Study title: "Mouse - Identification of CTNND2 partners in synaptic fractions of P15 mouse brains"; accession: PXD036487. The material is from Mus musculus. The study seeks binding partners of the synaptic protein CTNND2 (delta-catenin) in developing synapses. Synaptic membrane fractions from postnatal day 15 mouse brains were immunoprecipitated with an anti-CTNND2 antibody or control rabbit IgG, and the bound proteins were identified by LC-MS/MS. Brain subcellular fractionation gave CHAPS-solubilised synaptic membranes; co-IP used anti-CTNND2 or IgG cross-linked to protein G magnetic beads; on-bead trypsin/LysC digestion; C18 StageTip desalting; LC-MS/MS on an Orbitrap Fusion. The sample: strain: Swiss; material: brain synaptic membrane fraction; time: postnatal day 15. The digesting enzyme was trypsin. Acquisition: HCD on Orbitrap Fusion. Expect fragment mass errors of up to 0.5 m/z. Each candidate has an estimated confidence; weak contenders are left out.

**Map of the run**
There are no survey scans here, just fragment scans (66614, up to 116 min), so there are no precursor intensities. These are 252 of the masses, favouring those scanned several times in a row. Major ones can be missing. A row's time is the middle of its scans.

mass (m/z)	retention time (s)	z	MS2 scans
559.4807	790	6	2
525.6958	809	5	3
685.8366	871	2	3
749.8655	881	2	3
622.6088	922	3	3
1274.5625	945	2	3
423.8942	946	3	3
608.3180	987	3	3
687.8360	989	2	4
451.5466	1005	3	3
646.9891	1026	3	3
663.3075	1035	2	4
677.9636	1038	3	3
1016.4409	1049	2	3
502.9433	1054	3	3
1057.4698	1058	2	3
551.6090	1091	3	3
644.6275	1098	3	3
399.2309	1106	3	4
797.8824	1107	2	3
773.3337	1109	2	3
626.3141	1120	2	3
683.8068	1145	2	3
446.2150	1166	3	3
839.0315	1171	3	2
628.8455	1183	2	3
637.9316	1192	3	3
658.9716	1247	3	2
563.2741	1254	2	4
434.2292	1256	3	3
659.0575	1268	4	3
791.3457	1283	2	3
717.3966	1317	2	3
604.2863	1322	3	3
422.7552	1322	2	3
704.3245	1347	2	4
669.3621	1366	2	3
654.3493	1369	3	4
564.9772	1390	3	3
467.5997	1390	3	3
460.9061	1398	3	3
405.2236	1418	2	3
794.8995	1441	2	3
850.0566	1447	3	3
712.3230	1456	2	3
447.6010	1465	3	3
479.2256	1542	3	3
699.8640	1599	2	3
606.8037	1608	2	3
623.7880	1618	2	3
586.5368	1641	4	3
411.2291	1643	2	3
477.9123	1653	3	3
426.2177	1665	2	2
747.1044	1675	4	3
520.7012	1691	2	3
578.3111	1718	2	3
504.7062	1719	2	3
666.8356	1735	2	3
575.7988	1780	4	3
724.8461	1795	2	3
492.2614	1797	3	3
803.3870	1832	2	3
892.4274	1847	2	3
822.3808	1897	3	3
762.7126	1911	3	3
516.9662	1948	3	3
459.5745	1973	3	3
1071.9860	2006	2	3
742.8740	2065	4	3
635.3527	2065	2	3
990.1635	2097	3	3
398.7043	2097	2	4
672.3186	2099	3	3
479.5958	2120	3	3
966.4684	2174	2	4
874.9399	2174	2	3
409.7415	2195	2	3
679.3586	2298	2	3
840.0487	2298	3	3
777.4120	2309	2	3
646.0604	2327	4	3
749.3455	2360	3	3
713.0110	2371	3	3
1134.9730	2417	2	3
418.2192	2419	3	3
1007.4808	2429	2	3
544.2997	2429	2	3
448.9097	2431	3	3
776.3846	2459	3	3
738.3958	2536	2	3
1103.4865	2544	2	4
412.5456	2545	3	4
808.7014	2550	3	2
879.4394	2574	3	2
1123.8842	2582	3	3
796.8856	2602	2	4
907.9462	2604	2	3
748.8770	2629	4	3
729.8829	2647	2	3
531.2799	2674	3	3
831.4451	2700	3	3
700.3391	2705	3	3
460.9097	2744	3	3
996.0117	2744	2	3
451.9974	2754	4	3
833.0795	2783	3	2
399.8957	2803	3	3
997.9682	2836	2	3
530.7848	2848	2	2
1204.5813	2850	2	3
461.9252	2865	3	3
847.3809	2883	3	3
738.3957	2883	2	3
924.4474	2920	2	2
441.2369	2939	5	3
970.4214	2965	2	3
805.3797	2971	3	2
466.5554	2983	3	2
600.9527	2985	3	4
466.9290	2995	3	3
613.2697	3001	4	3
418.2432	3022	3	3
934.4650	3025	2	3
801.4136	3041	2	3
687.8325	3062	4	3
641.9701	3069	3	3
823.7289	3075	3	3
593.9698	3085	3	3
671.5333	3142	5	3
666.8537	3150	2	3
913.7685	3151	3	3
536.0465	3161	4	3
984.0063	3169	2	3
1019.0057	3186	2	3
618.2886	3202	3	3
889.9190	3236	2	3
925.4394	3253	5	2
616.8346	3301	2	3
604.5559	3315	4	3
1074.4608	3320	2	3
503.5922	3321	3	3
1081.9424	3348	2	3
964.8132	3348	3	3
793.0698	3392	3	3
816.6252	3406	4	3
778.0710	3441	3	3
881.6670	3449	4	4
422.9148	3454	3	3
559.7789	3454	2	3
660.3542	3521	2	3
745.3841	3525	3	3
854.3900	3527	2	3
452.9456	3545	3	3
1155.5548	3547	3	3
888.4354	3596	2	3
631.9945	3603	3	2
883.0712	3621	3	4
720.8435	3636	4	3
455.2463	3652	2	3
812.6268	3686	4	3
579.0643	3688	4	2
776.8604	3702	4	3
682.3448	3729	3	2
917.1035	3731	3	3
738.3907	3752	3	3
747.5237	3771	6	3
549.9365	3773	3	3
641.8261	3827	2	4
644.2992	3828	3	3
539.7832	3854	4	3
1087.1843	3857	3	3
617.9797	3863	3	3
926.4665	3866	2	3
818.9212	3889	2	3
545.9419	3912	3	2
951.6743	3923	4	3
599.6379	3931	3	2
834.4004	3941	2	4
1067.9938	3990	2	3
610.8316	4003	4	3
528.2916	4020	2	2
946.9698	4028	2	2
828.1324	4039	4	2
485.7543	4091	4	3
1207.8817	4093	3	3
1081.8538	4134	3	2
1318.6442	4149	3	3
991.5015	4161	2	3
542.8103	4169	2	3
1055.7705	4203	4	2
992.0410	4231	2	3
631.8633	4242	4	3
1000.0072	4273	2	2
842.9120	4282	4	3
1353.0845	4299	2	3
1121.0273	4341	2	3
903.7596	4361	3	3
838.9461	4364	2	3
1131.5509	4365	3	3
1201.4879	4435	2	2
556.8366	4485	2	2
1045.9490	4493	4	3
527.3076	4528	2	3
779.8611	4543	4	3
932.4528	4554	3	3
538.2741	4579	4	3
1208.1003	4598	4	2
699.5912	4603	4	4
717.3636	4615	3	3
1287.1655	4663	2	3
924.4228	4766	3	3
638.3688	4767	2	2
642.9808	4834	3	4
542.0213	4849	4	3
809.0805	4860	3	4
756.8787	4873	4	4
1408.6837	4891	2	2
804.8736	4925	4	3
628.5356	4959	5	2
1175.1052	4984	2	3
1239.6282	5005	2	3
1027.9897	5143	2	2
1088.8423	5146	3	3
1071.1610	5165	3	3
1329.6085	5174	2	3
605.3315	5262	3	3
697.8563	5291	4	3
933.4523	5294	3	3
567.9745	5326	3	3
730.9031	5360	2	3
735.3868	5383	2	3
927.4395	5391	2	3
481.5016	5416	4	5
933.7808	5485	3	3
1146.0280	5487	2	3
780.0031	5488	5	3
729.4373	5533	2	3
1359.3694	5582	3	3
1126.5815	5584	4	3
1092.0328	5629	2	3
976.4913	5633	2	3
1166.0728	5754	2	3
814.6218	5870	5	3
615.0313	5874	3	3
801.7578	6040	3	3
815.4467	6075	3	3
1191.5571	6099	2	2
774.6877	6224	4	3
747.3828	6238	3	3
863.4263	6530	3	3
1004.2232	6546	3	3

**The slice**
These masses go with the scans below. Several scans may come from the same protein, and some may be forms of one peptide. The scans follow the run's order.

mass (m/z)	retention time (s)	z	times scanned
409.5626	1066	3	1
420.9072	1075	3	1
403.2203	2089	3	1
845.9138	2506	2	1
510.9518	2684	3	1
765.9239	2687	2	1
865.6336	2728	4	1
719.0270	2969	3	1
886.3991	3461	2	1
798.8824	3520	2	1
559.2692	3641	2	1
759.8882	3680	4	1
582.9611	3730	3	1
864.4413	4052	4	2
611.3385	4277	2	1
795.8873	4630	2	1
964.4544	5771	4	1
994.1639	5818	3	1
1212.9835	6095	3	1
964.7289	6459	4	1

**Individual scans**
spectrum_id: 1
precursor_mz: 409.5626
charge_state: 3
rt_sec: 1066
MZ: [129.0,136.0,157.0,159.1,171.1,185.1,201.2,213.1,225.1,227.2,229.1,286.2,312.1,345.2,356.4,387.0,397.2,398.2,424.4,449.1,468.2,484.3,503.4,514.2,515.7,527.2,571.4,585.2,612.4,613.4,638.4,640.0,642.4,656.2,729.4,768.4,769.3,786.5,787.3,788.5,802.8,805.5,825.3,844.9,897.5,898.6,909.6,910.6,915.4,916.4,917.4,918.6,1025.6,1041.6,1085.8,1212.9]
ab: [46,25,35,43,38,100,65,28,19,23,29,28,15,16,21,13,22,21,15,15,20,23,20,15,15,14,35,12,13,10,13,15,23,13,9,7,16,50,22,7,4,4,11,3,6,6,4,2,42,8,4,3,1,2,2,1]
Best match: LVVEGSASSHIK (0.99)
From: Rapamycin-insensitive companion of mTOR (Rictor, Q6QI06)
Fragment ions:
- 129.0: y1-H2O
- 185.1: a2
- 213.1: b2
- 286.2: y5++
- 312.1: b3
- 356.4: y7-H2O++
- 397.2: y3
- 484.3: y4
- 571.4: y5
- 585.2: b6
- 638.4: b7-H2O
- 642.4: y6
- 656.2: b7
- 729.4: y7
- 768.4: y8-H2O
- 786.5: y8
- 787.3: y8 isotope
- 897.5: y9-H2O
- 915.4: y9
- 916.4: y9 isotope

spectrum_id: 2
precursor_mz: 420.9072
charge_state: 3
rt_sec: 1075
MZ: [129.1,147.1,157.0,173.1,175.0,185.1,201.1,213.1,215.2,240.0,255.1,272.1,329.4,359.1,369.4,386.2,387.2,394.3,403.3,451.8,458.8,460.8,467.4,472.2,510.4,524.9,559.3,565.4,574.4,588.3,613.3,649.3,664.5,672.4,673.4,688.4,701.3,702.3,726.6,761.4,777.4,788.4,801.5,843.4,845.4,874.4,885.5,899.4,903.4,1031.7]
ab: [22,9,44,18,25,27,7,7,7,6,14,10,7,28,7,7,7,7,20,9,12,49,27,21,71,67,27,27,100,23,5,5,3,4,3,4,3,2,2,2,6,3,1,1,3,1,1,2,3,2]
Best match: unassigned

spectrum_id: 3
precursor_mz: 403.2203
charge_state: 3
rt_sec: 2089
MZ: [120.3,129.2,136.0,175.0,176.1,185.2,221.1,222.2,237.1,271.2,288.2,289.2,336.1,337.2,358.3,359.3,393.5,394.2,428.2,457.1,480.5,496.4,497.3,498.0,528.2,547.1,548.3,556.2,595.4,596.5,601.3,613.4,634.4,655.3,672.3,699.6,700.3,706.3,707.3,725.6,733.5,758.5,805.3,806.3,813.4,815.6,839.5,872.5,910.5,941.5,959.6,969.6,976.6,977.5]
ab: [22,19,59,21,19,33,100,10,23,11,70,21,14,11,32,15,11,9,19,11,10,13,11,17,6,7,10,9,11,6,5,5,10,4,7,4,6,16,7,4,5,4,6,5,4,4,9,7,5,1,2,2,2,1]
Best match: TFSGGYVHVLK (0.99)
From: Spermatogenesis-associated protein 2-like protein (Spata2l, Q8BNN1)
Fragment ions:
- 120.3: imm F
- 129.2: y1-H2O
- 136.0: imm Y
- 221.1: a2
- 336.1: b3
- 480.5: y9++
- 496.4: y4
- 595.4: y5
- 596.5: y5 isotope
- 613.4: b6
- 758.5: y6
- 815.6: y7
- 872.5: y8
- 959.6: y9

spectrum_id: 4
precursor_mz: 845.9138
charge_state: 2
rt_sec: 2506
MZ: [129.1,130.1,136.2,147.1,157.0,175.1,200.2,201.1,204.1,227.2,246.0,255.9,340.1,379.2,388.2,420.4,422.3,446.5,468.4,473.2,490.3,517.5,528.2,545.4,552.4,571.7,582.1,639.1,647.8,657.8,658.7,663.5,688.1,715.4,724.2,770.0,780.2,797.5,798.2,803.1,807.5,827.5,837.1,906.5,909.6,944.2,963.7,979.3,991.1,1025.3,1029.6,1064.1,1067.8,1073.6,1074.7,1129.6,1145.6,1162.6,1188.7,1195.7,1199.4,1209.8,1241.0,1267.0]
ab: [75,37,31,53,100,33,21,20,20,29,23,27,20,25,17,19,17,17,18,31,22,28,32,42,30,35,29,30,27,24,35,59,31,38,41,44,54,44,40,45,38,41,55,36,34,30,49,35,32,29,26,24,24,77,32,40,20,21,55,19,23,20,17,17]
Best match: MFSHDGAGLSSGAGGLVK (0.99)
From: Rapamycin-insensitive companion of mTOR (Rictor, Q6QI06)
Fragment ions:
- 129.1: y1-H2O
- 147.1: y1
- 246.0: y2
- 379.2: y9-H2O++
- 388.2: y9++
- 473.2: y5 or y11++
- 663.5: y15++
- 803.1: b8
- 837.1: p-H2O++
- 1073.6: y13
- 1074.7: y13 isotope
- 1188.7: y14

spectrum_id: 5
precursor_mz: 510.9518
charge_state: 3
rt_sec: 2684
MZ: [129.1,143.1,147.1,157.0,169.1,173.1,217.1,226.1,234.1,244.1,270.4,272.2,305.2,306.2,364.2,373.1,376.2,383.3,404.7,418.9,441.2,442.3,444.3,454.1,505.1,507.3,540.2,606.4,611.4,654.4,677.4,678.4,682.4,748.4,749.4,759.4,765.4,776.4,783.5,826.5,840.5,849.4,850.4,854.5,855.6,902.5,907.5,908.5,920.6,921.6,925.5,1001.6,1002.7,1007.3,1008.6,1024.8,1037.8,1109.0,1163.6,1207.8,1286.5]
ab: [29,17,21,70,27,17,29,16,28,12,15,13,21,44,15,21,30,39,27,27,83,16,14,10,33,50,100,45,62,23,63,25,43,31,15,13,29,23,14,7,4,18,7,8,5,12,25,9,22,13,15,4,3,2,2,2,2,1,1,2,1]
Best match: RGLNVAATAAVMAASK (0.99)
From: Receptor expression-enhancing protein 1 (Reep1, Q8BGH4)
Fragment ions:
- 129.1: a1 or y1-H2O
- 147.1: y1
- 217.1: y2-NH3
- 234.1: y2
- 305.2: y3
- 306.2: b6++
- 376.2: y4
- 383.3: b8-H2O++
- 418.9: b9-H2O++
- 441.2: b4
- 442.3: b4 isotope
- 505.1: p-H2O+++
- 507.3: y5
- 540.2: b5
- 606.4: y6
- 611.4: b6
- 654.4: a7
- 677.4: y7
- 678.4: y7 isotope
- 682.4: b7
- 748.4: y8
- 749.4: y8 isotope
- 765.4: b8-H2O
- 783.5: b8
- 826.5: a9
- 849.4: y9
- 850.4: y9 isotope
- 854.5: b9
- 855.6: b9 isotope
- 902.5: y10-H2O
- 907.5: b10-H2O
- 908.5: b10-H2O isotope
- 920.6: y10
- 921.6: y10 isotope
- 925.5: b10
- 1024.8: b11

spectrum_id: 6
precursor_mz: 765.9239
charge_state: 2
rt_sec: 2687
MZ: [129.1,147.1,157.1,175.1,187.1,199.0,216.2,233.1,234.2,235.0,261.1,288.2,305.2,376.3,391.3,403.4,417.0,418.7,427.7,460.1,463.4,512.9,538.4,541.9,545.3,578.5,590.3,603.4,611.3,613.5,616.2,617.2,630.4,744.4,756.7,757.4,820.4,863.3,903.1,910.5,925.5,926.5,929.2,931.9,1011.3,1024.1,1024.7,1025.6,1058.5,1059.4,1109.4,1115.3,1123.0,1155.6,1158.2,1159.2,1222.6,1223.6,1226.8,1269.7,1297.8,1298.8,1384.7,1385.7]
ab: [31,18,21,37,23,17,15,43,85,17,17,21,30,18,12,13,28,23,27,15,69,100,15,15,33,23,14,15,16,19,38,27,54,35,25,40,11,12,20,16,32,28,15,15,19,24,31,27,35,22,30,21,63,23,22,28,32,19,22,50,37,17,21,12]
Same neutral mass as scan 5, at another charge and at about the same time. Shared peaks include scan 5's b6, b10, b11, y1, y2, y3 and y4.
Best match: RGLNVAATAAVMAASK (0.99)
From: Receptor expression-enhancing protein 1 (Reep1, Q8BGH4)
Fragment ions:
- 129.1: a1 or y1-H2O
- 147.1: y1
- 216.2: y2-H2O
- 234.2: y2
- 288.2: y3-NH3
- 305.2: y3
- 376.3: y4
- 463.4: b10++
- 512.9: b11++
- 578.5: b12++
- 611.3: b6
- 757.4: p-H2O++
- 925.5: b10
- 1024.7: b11
- 1155.6: b12
- 1226.8: b13
- 1297.8: b14
- 1298.8: b14 isotope
- 1384.7: b15
- 1385.7: b15 isotope

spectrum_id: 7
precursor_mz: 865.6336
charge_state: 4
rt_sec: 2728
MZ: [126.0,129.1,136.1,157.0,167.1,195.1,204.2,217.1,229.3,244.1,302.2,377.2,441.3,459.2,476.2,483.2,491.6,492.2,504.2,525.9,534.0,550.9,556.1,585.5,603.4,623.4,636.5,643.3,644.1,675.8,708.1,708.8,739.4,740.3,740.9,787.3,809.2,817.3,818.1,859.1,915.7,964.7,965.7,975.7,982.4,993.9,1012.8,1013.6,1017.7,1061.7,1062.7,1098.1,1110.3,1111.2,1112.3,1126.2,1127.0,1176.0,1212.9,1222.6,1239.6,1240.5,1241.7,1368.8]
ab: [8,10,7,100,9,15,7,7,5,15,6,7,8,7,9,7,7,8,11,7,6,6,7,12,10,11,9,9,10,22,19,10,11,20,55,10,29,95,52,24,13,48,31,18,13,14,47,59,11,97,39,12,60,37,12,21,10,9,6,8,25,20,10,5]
Best match: GHPNYGLNEEQPPPPPYSDQACGEEQPVRHD via the M+2 peak (0.98)
From: RIKEN cDNA 2410002F23 gene (2410002F23Rik, Q3TE80)
Fragment ions:
- 136.1: imm Y
- 167.1: a2
- 195.1: b2
- 491.6: b9++
- 534.0: y9++
- 585.5: y10++
- 623.4: y5
- 708.1: y19+++
- 739.4: b7
- 915.7: y16++
- 964.7: y17++
- 982.4: b9
- 1012.8: y18++
- 1061.7: y19++
- 1110.3: y20++
- 1239.6: b11

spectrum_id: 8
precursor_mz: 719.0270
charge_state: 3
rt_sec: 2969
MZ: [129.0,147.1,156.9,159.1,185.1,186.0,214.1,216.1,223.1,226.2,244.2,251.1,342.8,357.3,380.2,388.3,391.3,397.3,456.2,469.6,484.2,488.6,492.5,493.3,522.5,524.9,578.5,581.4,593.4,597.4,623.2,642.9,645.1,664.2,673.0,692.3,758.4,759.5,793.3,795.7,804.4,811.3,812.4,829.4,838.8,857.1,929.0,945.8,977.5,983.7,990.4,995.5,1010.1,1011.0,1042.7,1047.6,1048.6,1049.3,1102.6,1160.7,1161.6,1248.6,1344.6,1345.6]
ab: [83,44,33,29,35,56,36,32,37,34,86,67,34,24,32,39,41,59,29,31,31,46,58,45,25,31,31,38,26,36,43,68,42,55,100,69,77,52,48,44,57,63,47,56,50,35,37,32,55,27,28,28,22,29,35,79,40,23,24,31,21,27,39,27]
Best match: HLEDAGSTPSIGENDLKFPK (0.99)
From: Rapamycin-insensitive companion of mTOR (Rictor, Q6QI06)
Fragment ions:
- 129.0: y1-H2O
- 147.1: y1
- 223.1: a2
- 244.2: y2
- 251.1: b2
- 380.2: b3
- 391.3: y3
- 623.2: b6
- 673.0: y12++
- 793.3: b8-H2O
- 795.7: y15++
- 811.3: b8
- 990.4: y8
- 995.5: b10
- 1047.6: y9
- 1048.6: y9 isotope
- 1160.7: y10
- 1161.6: y10 isotope
- 1344.6: y12
- 1345.6: y12 isotope

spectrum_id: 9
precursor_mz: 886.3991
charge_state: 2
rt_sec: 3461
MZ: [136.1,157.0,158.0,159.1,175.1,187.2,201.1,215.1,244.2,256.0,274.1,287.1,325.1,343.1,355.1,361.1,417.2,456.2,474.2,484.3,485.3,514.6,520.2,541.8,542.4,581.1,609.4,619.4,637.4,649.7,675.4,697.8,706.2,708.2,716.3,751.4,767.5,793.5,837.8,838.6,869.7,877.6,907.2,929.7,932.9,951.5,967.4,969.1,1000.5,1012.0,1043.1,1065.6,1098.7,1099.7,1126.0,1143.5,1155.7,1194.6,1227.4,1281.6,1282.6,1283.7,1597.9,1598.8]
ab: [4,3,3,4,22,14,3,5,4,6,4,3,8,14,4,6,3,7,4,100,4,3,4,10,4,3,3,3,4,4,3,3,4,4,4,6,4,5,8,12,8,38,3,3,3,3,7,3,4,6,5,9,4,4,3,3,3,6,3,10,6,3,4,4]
Best match: (+42.01)-GSSSLSEDYRQCLER (0.99)
From: Spermatogenesis-associated protein 2-like protein (Spata2l, Q8BNN1)
Fragment ions:
- 136.1: imm Y
- 157.0: y1-H2O
- 158.0: y1-NH3
- 159.1: a2
- 175.1: y1
- 187.2: b2
- 256.0: b3-H2O
- 274.1: b3
- 287.1: y2-NH3
- 343.1: b4-H2O
- 361.1: b4
- 417.2: y3
- 456.2: b5-H2O
- 474.2: b5
- 484.3: y7++
- 520.2: y4
- 541.8: y8++
- 793.5: y13++
- 877.6: p-H2O++
- 967.4: y7
- 1065.6: y8-NH3
- 1194.6: y9-NH3
- 1281.6: y10-NH3
- 1282.6: y10-NH3 isotope

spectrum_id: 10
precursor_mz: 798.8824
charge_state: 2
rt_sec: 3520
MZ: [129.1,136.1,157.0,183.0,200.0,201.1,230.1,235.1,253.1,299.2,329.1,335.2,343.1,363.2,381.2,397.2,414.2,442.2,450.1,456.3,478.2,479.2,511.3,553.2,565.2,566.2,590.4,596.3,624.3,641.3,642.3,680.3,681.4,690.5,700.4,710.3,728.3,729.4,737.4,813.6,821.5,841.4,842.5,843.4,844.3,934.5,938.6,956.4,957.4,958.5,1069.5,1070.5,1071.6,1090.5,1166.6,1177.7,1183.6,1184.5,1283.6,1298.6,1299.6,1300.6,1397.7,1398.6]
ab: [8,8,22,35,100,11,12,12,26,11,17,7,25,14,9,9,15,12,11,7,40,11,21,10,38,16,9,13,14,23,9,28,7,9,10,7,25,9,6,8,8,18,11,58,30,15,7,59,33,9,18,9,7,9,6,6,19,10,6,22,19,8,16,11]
Best match: AQVDNLLYDSPGAHP (0.99)
From: Spermatogenesis-associated protein 2-like protein (Spata2l, Q8BNN1)
Fragment ions:
- 136.1: imm Y
- 183.0: b2-NH3
- 200.0: b2
- 235.1: y2-H2O
- 253.1: y2
- 299.2: b3
- 363.2: y4-H2O
- 381.2: y4
- 397.2: b4-NH3
- 414.2: b4
- 478.2: y5
- 479.2: y5 isotope
- 511.3: b5-NH3
- 565.2: y6
- 566.2: y6 isotope
- 624.3: b6-NH3
- 641.3: b6
- 642.3: b6 isotope
- 680.3: y7
- 681.4: y7 isotope
- 690.5: y13-H2O++
- 737.4: b7-NH3
- 843.4: y8
- 844.3: y8 isotope
- 938.6: y9-H2O
- 956.4: y9
- 957.4: y9 isotope
- 1069.5: y10
- 1070.5: y10 isotope
- 1166.6: y11-NH3
- 1183.6: y11
- 1184.5: y11 isotope
- 1298.6: y12
- 1299.6: y12 isotope
- 1397.7: y13
- 1398.6: y13 isotope

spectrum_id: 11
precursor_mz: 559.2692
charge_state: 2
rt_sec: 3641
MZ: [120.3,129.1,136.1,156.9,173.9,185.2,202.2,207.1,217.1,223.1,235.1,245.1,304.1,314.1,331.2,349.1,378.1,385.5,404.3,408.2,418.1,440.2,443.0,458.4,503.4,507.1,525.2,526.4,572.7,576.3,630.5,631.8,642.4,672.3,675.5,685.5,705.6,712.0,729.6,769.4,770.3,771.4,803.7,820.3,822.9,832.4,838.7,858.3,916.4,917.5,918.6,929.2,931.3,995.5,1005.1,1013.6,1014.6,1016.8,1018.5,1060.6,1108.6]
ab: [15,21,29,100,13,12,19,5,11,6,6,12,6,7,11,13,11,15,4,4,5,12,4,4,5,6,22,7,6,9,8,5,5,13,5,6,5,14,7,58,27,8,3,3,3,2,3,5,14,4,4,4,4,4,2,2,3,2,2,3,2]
Best match: NSFPFFGSSK (0.99)
From: Rapamycin-insensitive companion of mTOR (Rictor, Q6QI06)
Fragment ions:
- 129.1: y1-H2O
- 173.9: a2
- 185.2: b2-NH3
- 202.2: b2
- 217.1: y2-NH3
- 304.1: y3-NH3
- 331.2: b3-H2O
- 349.1: b3
- 378.1: y4
- 385.5: y7++
- 525.2: y5
- 526.4: y5 isotope
- 576.3: b5-NH3
- 672.3: y6
- 769.4: y7
- 770.3: y7 isotope
- 916.4: y8
- 917.5: y8 isotope

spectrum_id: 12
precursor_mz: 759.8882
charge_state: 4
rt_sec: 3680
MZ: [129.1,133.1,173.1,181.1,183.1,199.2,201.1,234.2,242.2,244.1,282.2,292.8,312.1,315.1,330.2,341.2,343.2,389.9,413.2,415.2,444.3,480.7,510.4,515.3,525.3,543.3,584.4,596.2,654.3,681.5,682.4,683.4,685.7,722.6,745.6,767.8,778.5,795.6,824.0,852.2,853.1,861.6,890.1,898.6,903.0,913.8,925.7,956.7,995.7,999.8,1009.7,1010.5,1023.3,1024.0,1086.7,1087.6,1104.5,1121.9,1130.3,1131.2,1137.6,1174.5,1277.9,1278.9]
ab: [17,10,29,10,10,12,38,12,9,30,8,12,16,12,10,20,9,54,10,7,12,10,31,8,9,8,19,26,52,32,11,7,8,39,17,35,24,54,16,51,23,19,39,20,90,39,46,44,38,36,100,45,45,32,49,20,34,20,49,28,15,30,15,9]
Best match: LRSFSMQDLTTIRGDGAPAPSGPPPPGTGR (0.90)
From: Receptor expression-enhancing protein 1 (Reep1, Q8BGH4)
Fragment ions:
- 242.2: a2
- 292.8: y6++
- 315.1: y3-H2O
- 341.2: y7++
- 510.4: y11++
- 584.4: y6
- 681.5: y7
- 682.4: y7 isotope
- 722.6: b6
- 778.5: y8
- 861.6: b15++
- 890.1: b16++
- 925.7: b17++
- 1009.7: b19++
- 1130.3: b22++

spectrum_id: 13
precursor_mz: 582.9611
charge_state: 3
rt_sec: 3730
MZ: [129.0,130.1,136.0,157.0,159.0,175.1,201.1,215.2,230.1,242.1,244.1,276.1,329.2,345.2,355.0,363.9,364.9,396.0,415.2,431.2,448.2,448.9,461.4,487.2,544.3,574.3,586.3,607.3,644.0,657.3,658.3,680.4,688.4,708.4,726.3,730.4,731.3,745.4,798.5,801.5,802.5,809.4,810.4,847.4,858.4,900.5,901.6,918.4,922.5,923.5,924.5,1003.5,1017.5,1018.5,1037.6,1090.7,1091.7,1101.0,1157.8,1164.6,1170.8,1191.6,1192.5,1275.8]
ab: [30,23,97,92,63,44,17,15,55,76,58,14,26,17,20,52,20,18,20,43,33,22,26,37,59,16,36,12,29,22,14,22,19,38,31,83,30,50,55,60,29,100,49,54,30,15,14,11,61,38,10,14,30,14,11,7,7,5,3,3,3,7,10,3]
Best match: RASGDVASCVAWLQQR (0.99)
From: Spermatogenesis-associated protein 2-like protein (Spata2l, Q8BNN1)
Fragment ions:
- 129.0: a1
- 159.0: imm W
- 175.1: y1
- 244.1: b5++
- 329.2: b7++
- 415.2: b9-H2O++
- 431.2: y3
- 487.2: b5
- 544.3: y4
- 586.3: b6
- 657.3: b7
- 688.4: y12++
- 730.4: y5
- 731.3: y5 isotope
- 801.5: y6
- 802.5: y6 isotope
- 847.4: b9
- 900.5: y7
- 1003.5: y8
- 1017.5: b11
- 1018.5: b11 isotope
- 1090.7: y9

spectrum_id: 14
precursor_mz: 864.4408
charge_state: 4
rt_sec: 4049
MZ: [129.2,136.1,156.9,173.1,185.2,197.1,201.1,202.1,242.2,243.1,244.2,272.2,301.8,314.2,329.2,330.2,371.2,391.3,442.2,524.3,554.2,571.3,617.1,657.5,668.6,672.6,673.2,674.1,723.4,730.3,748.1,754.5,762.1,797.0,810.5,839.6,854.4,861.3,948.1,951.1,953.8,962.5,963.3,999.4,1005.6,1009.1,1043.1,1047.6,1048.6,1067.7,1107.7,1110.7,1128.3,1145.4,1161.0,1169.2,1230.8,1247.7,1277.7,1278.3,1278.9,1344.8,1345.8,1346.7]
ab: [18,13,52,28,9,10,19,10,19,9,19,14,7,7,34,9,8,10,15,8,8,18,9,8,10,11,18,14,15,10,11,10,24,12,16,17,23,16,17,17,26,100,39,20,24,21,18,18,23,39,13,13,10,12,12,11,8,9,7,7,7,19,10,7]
Against scan 8, the neutral mass is about 1299.67 Da heavier. Shared peaks include that scan's y2, y3, y9 and y12.
Best match: SLQLEPSFVGNKHLEDAGSTPSIGENDLKFPK (0.99)
From: Rapamycin-insensitive companion of mTOR (Rictor, Q6QI06)
Fragment ions:
- 129.2: y1-H2O
- 201.1: b2
- 244.2: y2
- 329.2: b3
- 391.3: y3
- 442.2: b4
- 524.3: y9++
- 571.3: b5
- 723.4: y13++
- 762.1: y21+++
- 1005.6: b19++
- 1043.1: y29+++
- 1047.6: y9
- 1247.7: y11
- 1344.8: y12
- 1345.8: y12 isotope

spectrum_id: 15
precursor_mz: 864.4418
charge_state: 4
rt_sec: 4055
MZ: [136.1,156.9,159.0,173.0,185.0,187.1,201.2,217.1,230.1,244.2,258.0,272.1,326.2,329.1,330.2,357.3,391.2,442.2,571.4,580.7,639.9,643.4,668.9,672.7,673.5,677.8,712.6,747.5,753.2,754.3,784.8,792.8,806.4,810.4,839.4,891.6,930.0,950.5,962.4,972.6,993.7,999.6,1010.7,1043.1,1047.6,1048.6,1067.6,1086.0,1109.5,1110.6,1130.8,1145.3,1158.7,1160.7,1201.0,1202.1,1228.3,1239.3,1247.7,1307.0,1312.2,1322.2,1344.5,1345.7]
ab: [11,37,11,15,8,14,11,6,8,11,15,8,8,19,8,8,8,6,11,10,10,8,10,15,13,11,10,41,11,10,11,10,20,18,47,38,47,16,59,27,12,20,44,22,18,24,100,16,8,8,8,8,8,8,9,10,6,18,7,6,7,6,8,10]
Same precursor as scan 14 and at about the same time. Shared peaks include that scan's b4, b5, y2, y3, y9, y11, y12 and y29+++.
Best match: SLQLEPSFVGNKHLEDAGSTPSIGENDLKFPK (0.90)
From: Rapamycin-insensitive companion of mTOR (Rictor, Q6QI06)
Fragment ions:
- 173.0: a2
- 201.2: b2
- 244.2: y2
- 329.1: b3
- 391.2: y3
- 442.2: b4
- 571.4: b5
- 747.5: y6
- 930.0: y26+++
- 962.4: b18++ or y27+++
- 972.6: y8-H2O
- 1043.1: y29+++
- 1047.6: y9
- 1086.0: y30+++
- 1160.7: y10
- 1247.7: y11
- 1344.5: y12
- 1345.7: b26-H2O++

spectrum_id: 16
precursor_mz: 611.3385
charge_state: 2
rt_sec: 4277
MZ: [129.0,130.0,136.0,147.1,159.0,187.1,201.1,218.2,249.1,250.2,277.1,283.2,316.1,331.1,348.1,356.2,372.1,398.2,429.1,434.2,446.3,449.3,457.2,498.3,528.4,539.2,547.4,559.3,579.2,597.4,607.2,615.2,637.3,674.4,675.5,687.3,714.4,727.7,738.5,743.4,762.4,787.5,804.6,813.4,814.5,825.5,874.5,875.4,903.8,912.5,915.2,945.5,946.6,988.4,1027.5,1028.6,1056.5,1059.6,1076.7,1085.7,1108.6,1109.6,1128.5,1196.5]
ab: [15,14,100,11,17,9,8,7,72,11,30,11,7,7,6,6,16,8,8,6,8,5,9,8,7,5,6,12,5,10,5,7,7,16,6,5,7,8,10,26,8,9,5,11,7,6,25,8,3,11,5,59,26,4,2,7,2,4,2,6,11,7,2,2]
Best match: LYASLDLDLAK (0.99)
From: Rapamycin-insensitive companion of mTOR (Rictor, Q6QI06)
Fragment ions:
- 129.0: y1-H2O
- 136.0: imm Y
- 147.1: y1
- 201.1: y2-NH3
- 218.2: y2
- 249.1: a2
- 277.1: b2
- 348.1: b3
- 446.3: y4
- 559.3: y5
- 674.4: y6
- 675.5: y6 isotope
- 787.5: y7
- 874.5: y8
- 875.4: y8 isotope
- 945.5: y9
- 946.6: y9 isotope
- 1108.6: y10
- 1109.6: y10 isotope

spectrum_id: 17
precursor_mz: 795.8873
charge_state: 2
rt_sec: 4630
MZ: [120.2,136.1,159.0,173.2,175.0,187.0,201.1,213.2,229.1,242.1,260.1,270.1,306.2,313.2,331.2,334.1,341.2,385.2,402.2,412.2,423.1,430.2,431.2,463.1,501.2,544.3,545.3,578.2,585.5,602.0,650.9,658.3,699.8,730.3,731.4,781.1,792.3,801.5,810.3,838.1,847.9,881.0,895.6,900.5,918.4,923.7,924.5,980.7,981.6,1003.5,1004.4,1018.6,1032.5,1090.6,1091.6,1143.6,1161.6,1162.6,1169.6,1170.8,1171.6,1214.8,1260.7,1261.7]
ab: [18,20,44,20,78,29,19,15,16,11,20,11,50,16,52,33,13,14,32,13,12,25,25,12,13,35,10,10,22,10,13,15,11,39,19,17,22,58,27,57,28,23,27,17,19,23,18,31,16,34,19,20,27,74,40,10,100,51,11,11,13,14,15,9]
Against scan 13, the neutral mass is about 156.10 Da lighter. Recurring here: that scan's y1, y3, y4, y5, y6, y7, y8 and y9. Shifted by that mass: scan 13's b5 to 331.2 (b4 here), b6 to 430.2 (b5 here), b7 to 501.2 (b6 here).
Best match: ASGDVASCVAWLQQR (0.99)
From: Spermatogenesis-associated protein 2-like protein (Spata2l, Q8BNN1)
Fragment ions:
- 175.0: y1
- 313.2: b4-H2O
- 331.2: b4
- 402.2: a5
- 412.2: b5-H2O
- 430.2: b5
- 431.2: y3
- 501.2: b6
- 544.3: y4
- 545.3: y4 isotope
- 730.3: y5
- 731.4: y5 isotope
- 801.5: y6
- 900.5: y7
- 1003.5: y8
- 1004.4: y8 isotope
- 1090.6: y9
- 1091.6: y9 isotope
- 1161.6: y10
- 1162.6: y10 isotope
- 1260.7: y11
- 1261.7: y11 isotope

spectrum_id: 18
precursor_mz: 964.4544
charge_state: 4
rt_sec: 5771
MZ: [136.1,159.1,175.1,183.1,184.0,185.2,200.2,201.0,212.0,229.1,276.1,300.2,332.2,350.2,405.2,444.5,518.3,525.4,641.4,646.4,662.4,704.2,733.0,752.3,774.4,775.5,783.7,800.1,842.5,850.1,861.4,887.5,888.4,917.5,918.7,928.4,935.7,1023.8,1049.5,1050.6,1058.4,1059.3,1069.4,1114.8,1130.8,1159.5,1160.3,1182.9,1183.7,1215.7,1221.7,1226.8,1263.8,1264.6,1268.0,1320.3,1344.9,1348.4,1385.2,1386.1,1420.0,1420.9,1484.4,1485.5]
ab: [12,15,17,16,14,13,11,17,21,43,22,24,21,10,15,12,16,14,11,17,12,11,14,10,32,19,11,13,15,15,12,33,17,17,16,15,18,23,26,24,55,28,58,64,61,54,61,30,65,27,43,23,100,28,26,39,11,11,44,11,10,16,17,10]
Best match: AEN(+0.98)TQEELREFQEGSREYEAELEAQLQQIETR (0.40); alternatively AENTQ(+0.98)EELREFQEGSREYEAELEAQLQQIETR (0.25); alternatively AENTQEELREFQ(+0.98)EGSREYEAELEAQLQQIETR (0.15); alternatively other (0.20)
These differ only in where the modification sits.
From: Nuclear distribution protein nudE homolog 1 (Nde1, Q9CZA6), if the peptide is right
Fragment ions (first sequence):
- 136.1: imm Y
- 175.1: y1
- 183.1: b2-H2O
- 201.0: b2
- 276.1: y2
- 405.2: y3
- 444.5: y7++
- 518.3: y4
- 646.4: y5
- 774.4: y6
- 775.5: y6 isotope
- 887.5: y7
- 888.4: y7 isotope
- 1215.7: y10
- 1263.8: b21++
- 1320.3: b22++
- 1385.2: b23++
- 1420.9: b24++

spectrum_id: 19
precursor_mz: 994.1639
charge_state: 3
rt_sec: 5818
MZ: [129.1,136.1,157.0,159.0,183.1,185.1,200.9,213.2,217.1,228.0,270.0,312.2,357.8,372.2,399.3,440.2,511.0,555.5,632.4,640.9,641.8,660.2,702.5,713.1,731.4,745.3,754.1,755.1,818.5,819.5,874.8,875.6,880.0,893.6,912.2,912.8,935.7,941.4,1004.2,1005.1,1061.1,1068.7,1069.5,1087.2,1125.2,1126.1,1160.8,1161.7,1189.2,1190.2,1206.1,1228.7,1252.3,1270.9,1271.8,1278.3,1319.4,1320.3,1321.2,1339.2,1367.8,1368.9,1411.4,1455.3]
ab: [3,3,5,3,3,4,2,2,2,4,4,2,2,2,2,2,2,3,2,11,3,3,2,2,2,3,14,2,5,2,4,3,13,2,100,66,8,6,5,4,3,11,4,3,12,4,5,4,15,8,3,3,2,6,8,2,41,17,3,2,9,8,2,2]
Best match: ASSPPYGALEEELEPEPSAFSFLSLRR via the M+1 peak (0.99)
From: Spermatogenesis-associated protein 2-like protein (Spata2l, Q8BNN1)
Fragment ions:
- 136.1: imm Y
- 159.0: b2
- 440.2: b5
- 640.9: y11++
- 660.2: b7
- 754.1: y13++
- 818.5: y14++
- 880.0: y23+++
- 912.2: y24+++
- 941.4: y25+++
- 1004.2: y17++
- 1068.7: y18++
- 1125.2: y19++
- 1160.8: y20++
- 1189.2: y21++
- 1270.9: y22++
- 1319.4: y23++
- 1367.8: y24++

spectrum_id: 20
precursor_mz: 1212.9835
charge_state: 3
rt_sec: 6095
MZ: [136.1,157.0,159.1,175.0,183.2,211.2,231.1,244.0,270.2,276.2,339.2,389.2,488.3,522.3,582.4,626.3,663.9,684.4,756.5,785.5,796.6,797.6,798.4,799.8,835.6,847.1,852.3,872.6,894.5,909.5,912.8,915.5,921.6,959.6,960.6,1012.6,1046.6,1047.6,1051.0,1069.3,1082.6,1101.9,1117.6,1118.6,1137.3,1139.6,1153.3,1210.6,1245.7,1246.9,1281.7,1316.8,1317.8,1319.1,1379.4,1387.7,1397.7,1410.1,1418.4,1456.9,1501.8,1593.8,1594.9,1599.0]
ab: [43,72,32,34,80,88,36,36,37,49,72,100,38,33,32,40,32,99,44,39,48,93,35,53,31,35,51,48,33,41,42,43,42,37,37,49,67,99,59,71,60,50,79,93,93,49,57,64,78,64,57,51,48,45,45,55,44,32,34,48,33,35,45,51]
Best match: unknown

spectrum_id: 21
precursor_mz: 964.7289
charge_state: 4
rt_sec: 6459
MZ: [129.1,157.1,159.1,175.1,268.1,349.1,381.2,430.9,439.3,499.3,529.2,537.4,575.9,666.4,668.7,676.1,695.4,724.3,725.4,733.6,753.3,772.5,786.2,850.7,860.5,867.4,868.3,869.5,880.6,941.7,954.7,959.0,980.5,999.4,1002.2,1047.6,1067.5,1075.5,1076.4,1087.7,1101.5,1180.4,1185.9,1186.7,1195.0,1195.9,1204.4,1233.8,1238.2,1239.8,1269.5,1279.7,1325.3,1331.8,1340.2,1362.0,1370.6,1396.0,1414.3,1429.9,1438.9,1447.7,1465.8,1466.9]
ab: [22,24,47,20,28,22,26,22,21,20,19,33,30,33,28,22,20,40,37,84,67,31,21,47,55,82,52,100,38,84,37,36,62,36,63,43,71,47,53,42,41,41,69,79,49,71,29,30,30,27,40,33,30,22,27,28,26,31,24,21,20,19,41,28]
Best match: KHLWPVVPDDVEQLCNELSSVPSTLSLNSESTSSR via the M+2 peak (0.90)
From: Rapamycin-insensitive companion of mTOR (Rictor, Q6QI06)
Fragment ions:
- 157.1: y1-H2O
- 159.1: imm W
- 175.1: y1
- 349.1: y3
- 381.2: b6++
- 430.9: b7++
- 537.4: y5
- 666.4: y6
- 668.7: b17+++
- 753.3: y7
- 772.5: b13++
- 860.5: b7
- 867.4: y8
- 868.3: y8 isotope
- 880.6: b15++
- 980.5: y9
- 1002.2: b17++
- 1067.5: y10
- 1195.0: b21++
- 1447.7: y14-H2O
- 1465.8: y14
- 1466.9: y14 isotope

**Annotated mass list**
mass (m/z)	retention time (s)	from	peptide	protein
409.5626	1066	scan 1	LVVEGSASSHIK	Rictor
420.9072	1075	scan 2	unknown	-
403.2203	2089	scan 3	TFSGGYVHVLK	Spata2l
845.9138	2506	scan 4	MFSHDGAGLSSGAGGLVK	Rictor
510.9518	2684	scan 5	RGLNVAATAAVMAASK	Reep1
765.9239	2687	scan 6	RGLNVAATAAVMAASK	Reep1
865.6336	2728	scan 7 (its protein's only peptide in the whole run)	GHPNYGLNEEQPPPPPYSDQACGEEQPVRHD via the M+2 peak	RIKEN cDNA 2410002F23 gene (Q3TE80) (rests on one peptide)
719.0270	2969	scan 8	HLEDAGSTPSIGENDLKFPK	Rictor
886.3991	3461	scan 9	(+42.01)-GSSSLSEDYRQCLER	Spata2l
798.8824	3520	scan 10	AQVDNLLYDSPGAHP	Spata2l
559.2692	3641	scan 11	NSFPFFGSSK	Rictor
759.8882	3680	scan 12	LRSFSMQDLTTIRGDGAPAPSGPPPPGTGR	Reep1
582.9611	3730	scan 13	RASGDVASCVAWLQQR	Spata2l
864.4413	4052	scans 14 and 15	SLQLEPSFVGNKHLEDAGSTPSIGENDLKFPK	Rictor
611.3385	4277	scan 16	LYASLDLDLAK	Rictor
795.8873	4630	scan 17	ASGDVASCVAWLQQR	Spata2l
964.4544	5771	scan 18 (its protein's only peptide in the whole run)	AEN(+0.98)TQEELREFQEGSREYEAELEAQLQQIETR (only a guess)	Nde1, if the peptide is right (rests on one peptide)
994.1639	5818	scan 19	ASSPPYGALEEELEPEPSAFSFLSLRR via the M+1 peak	Spata2l
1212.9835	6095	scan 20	unknown	-
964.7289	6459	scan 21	KHLWPVVPDDVEQLCNELSSVPSTLSLNSESTSSR via the M+2 peak	Rictor

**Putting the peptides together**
- Scans 1, 4, 8, 11, 14, 15, 16 and 21: 7 peptides of Rapamycin-insensitive companion of mTOR (Rictor, Q6QI06). These scans cover residues 587-597, 998-1032, 1083-1092, 1155-1186, 1202-1213 and 1459-1476 of its 1708 residues.
- Scans 3, 9, 10, 13, 17 and 19: 6 peptides of Spermatogenesis-associated protein 2-like protein (Spata2l, Q8BNN1). These scans cover residues 2-16, 102-112, 187-202, 287-313 and 412-426 of its 426 residues.
- Scans 5, 6 and 12: 2 peptides of Receptor expression-enhancing protein 1 (Reep1, Q8BGH4). These scans cover residues 124-139 and 148-177 of its 201 residues.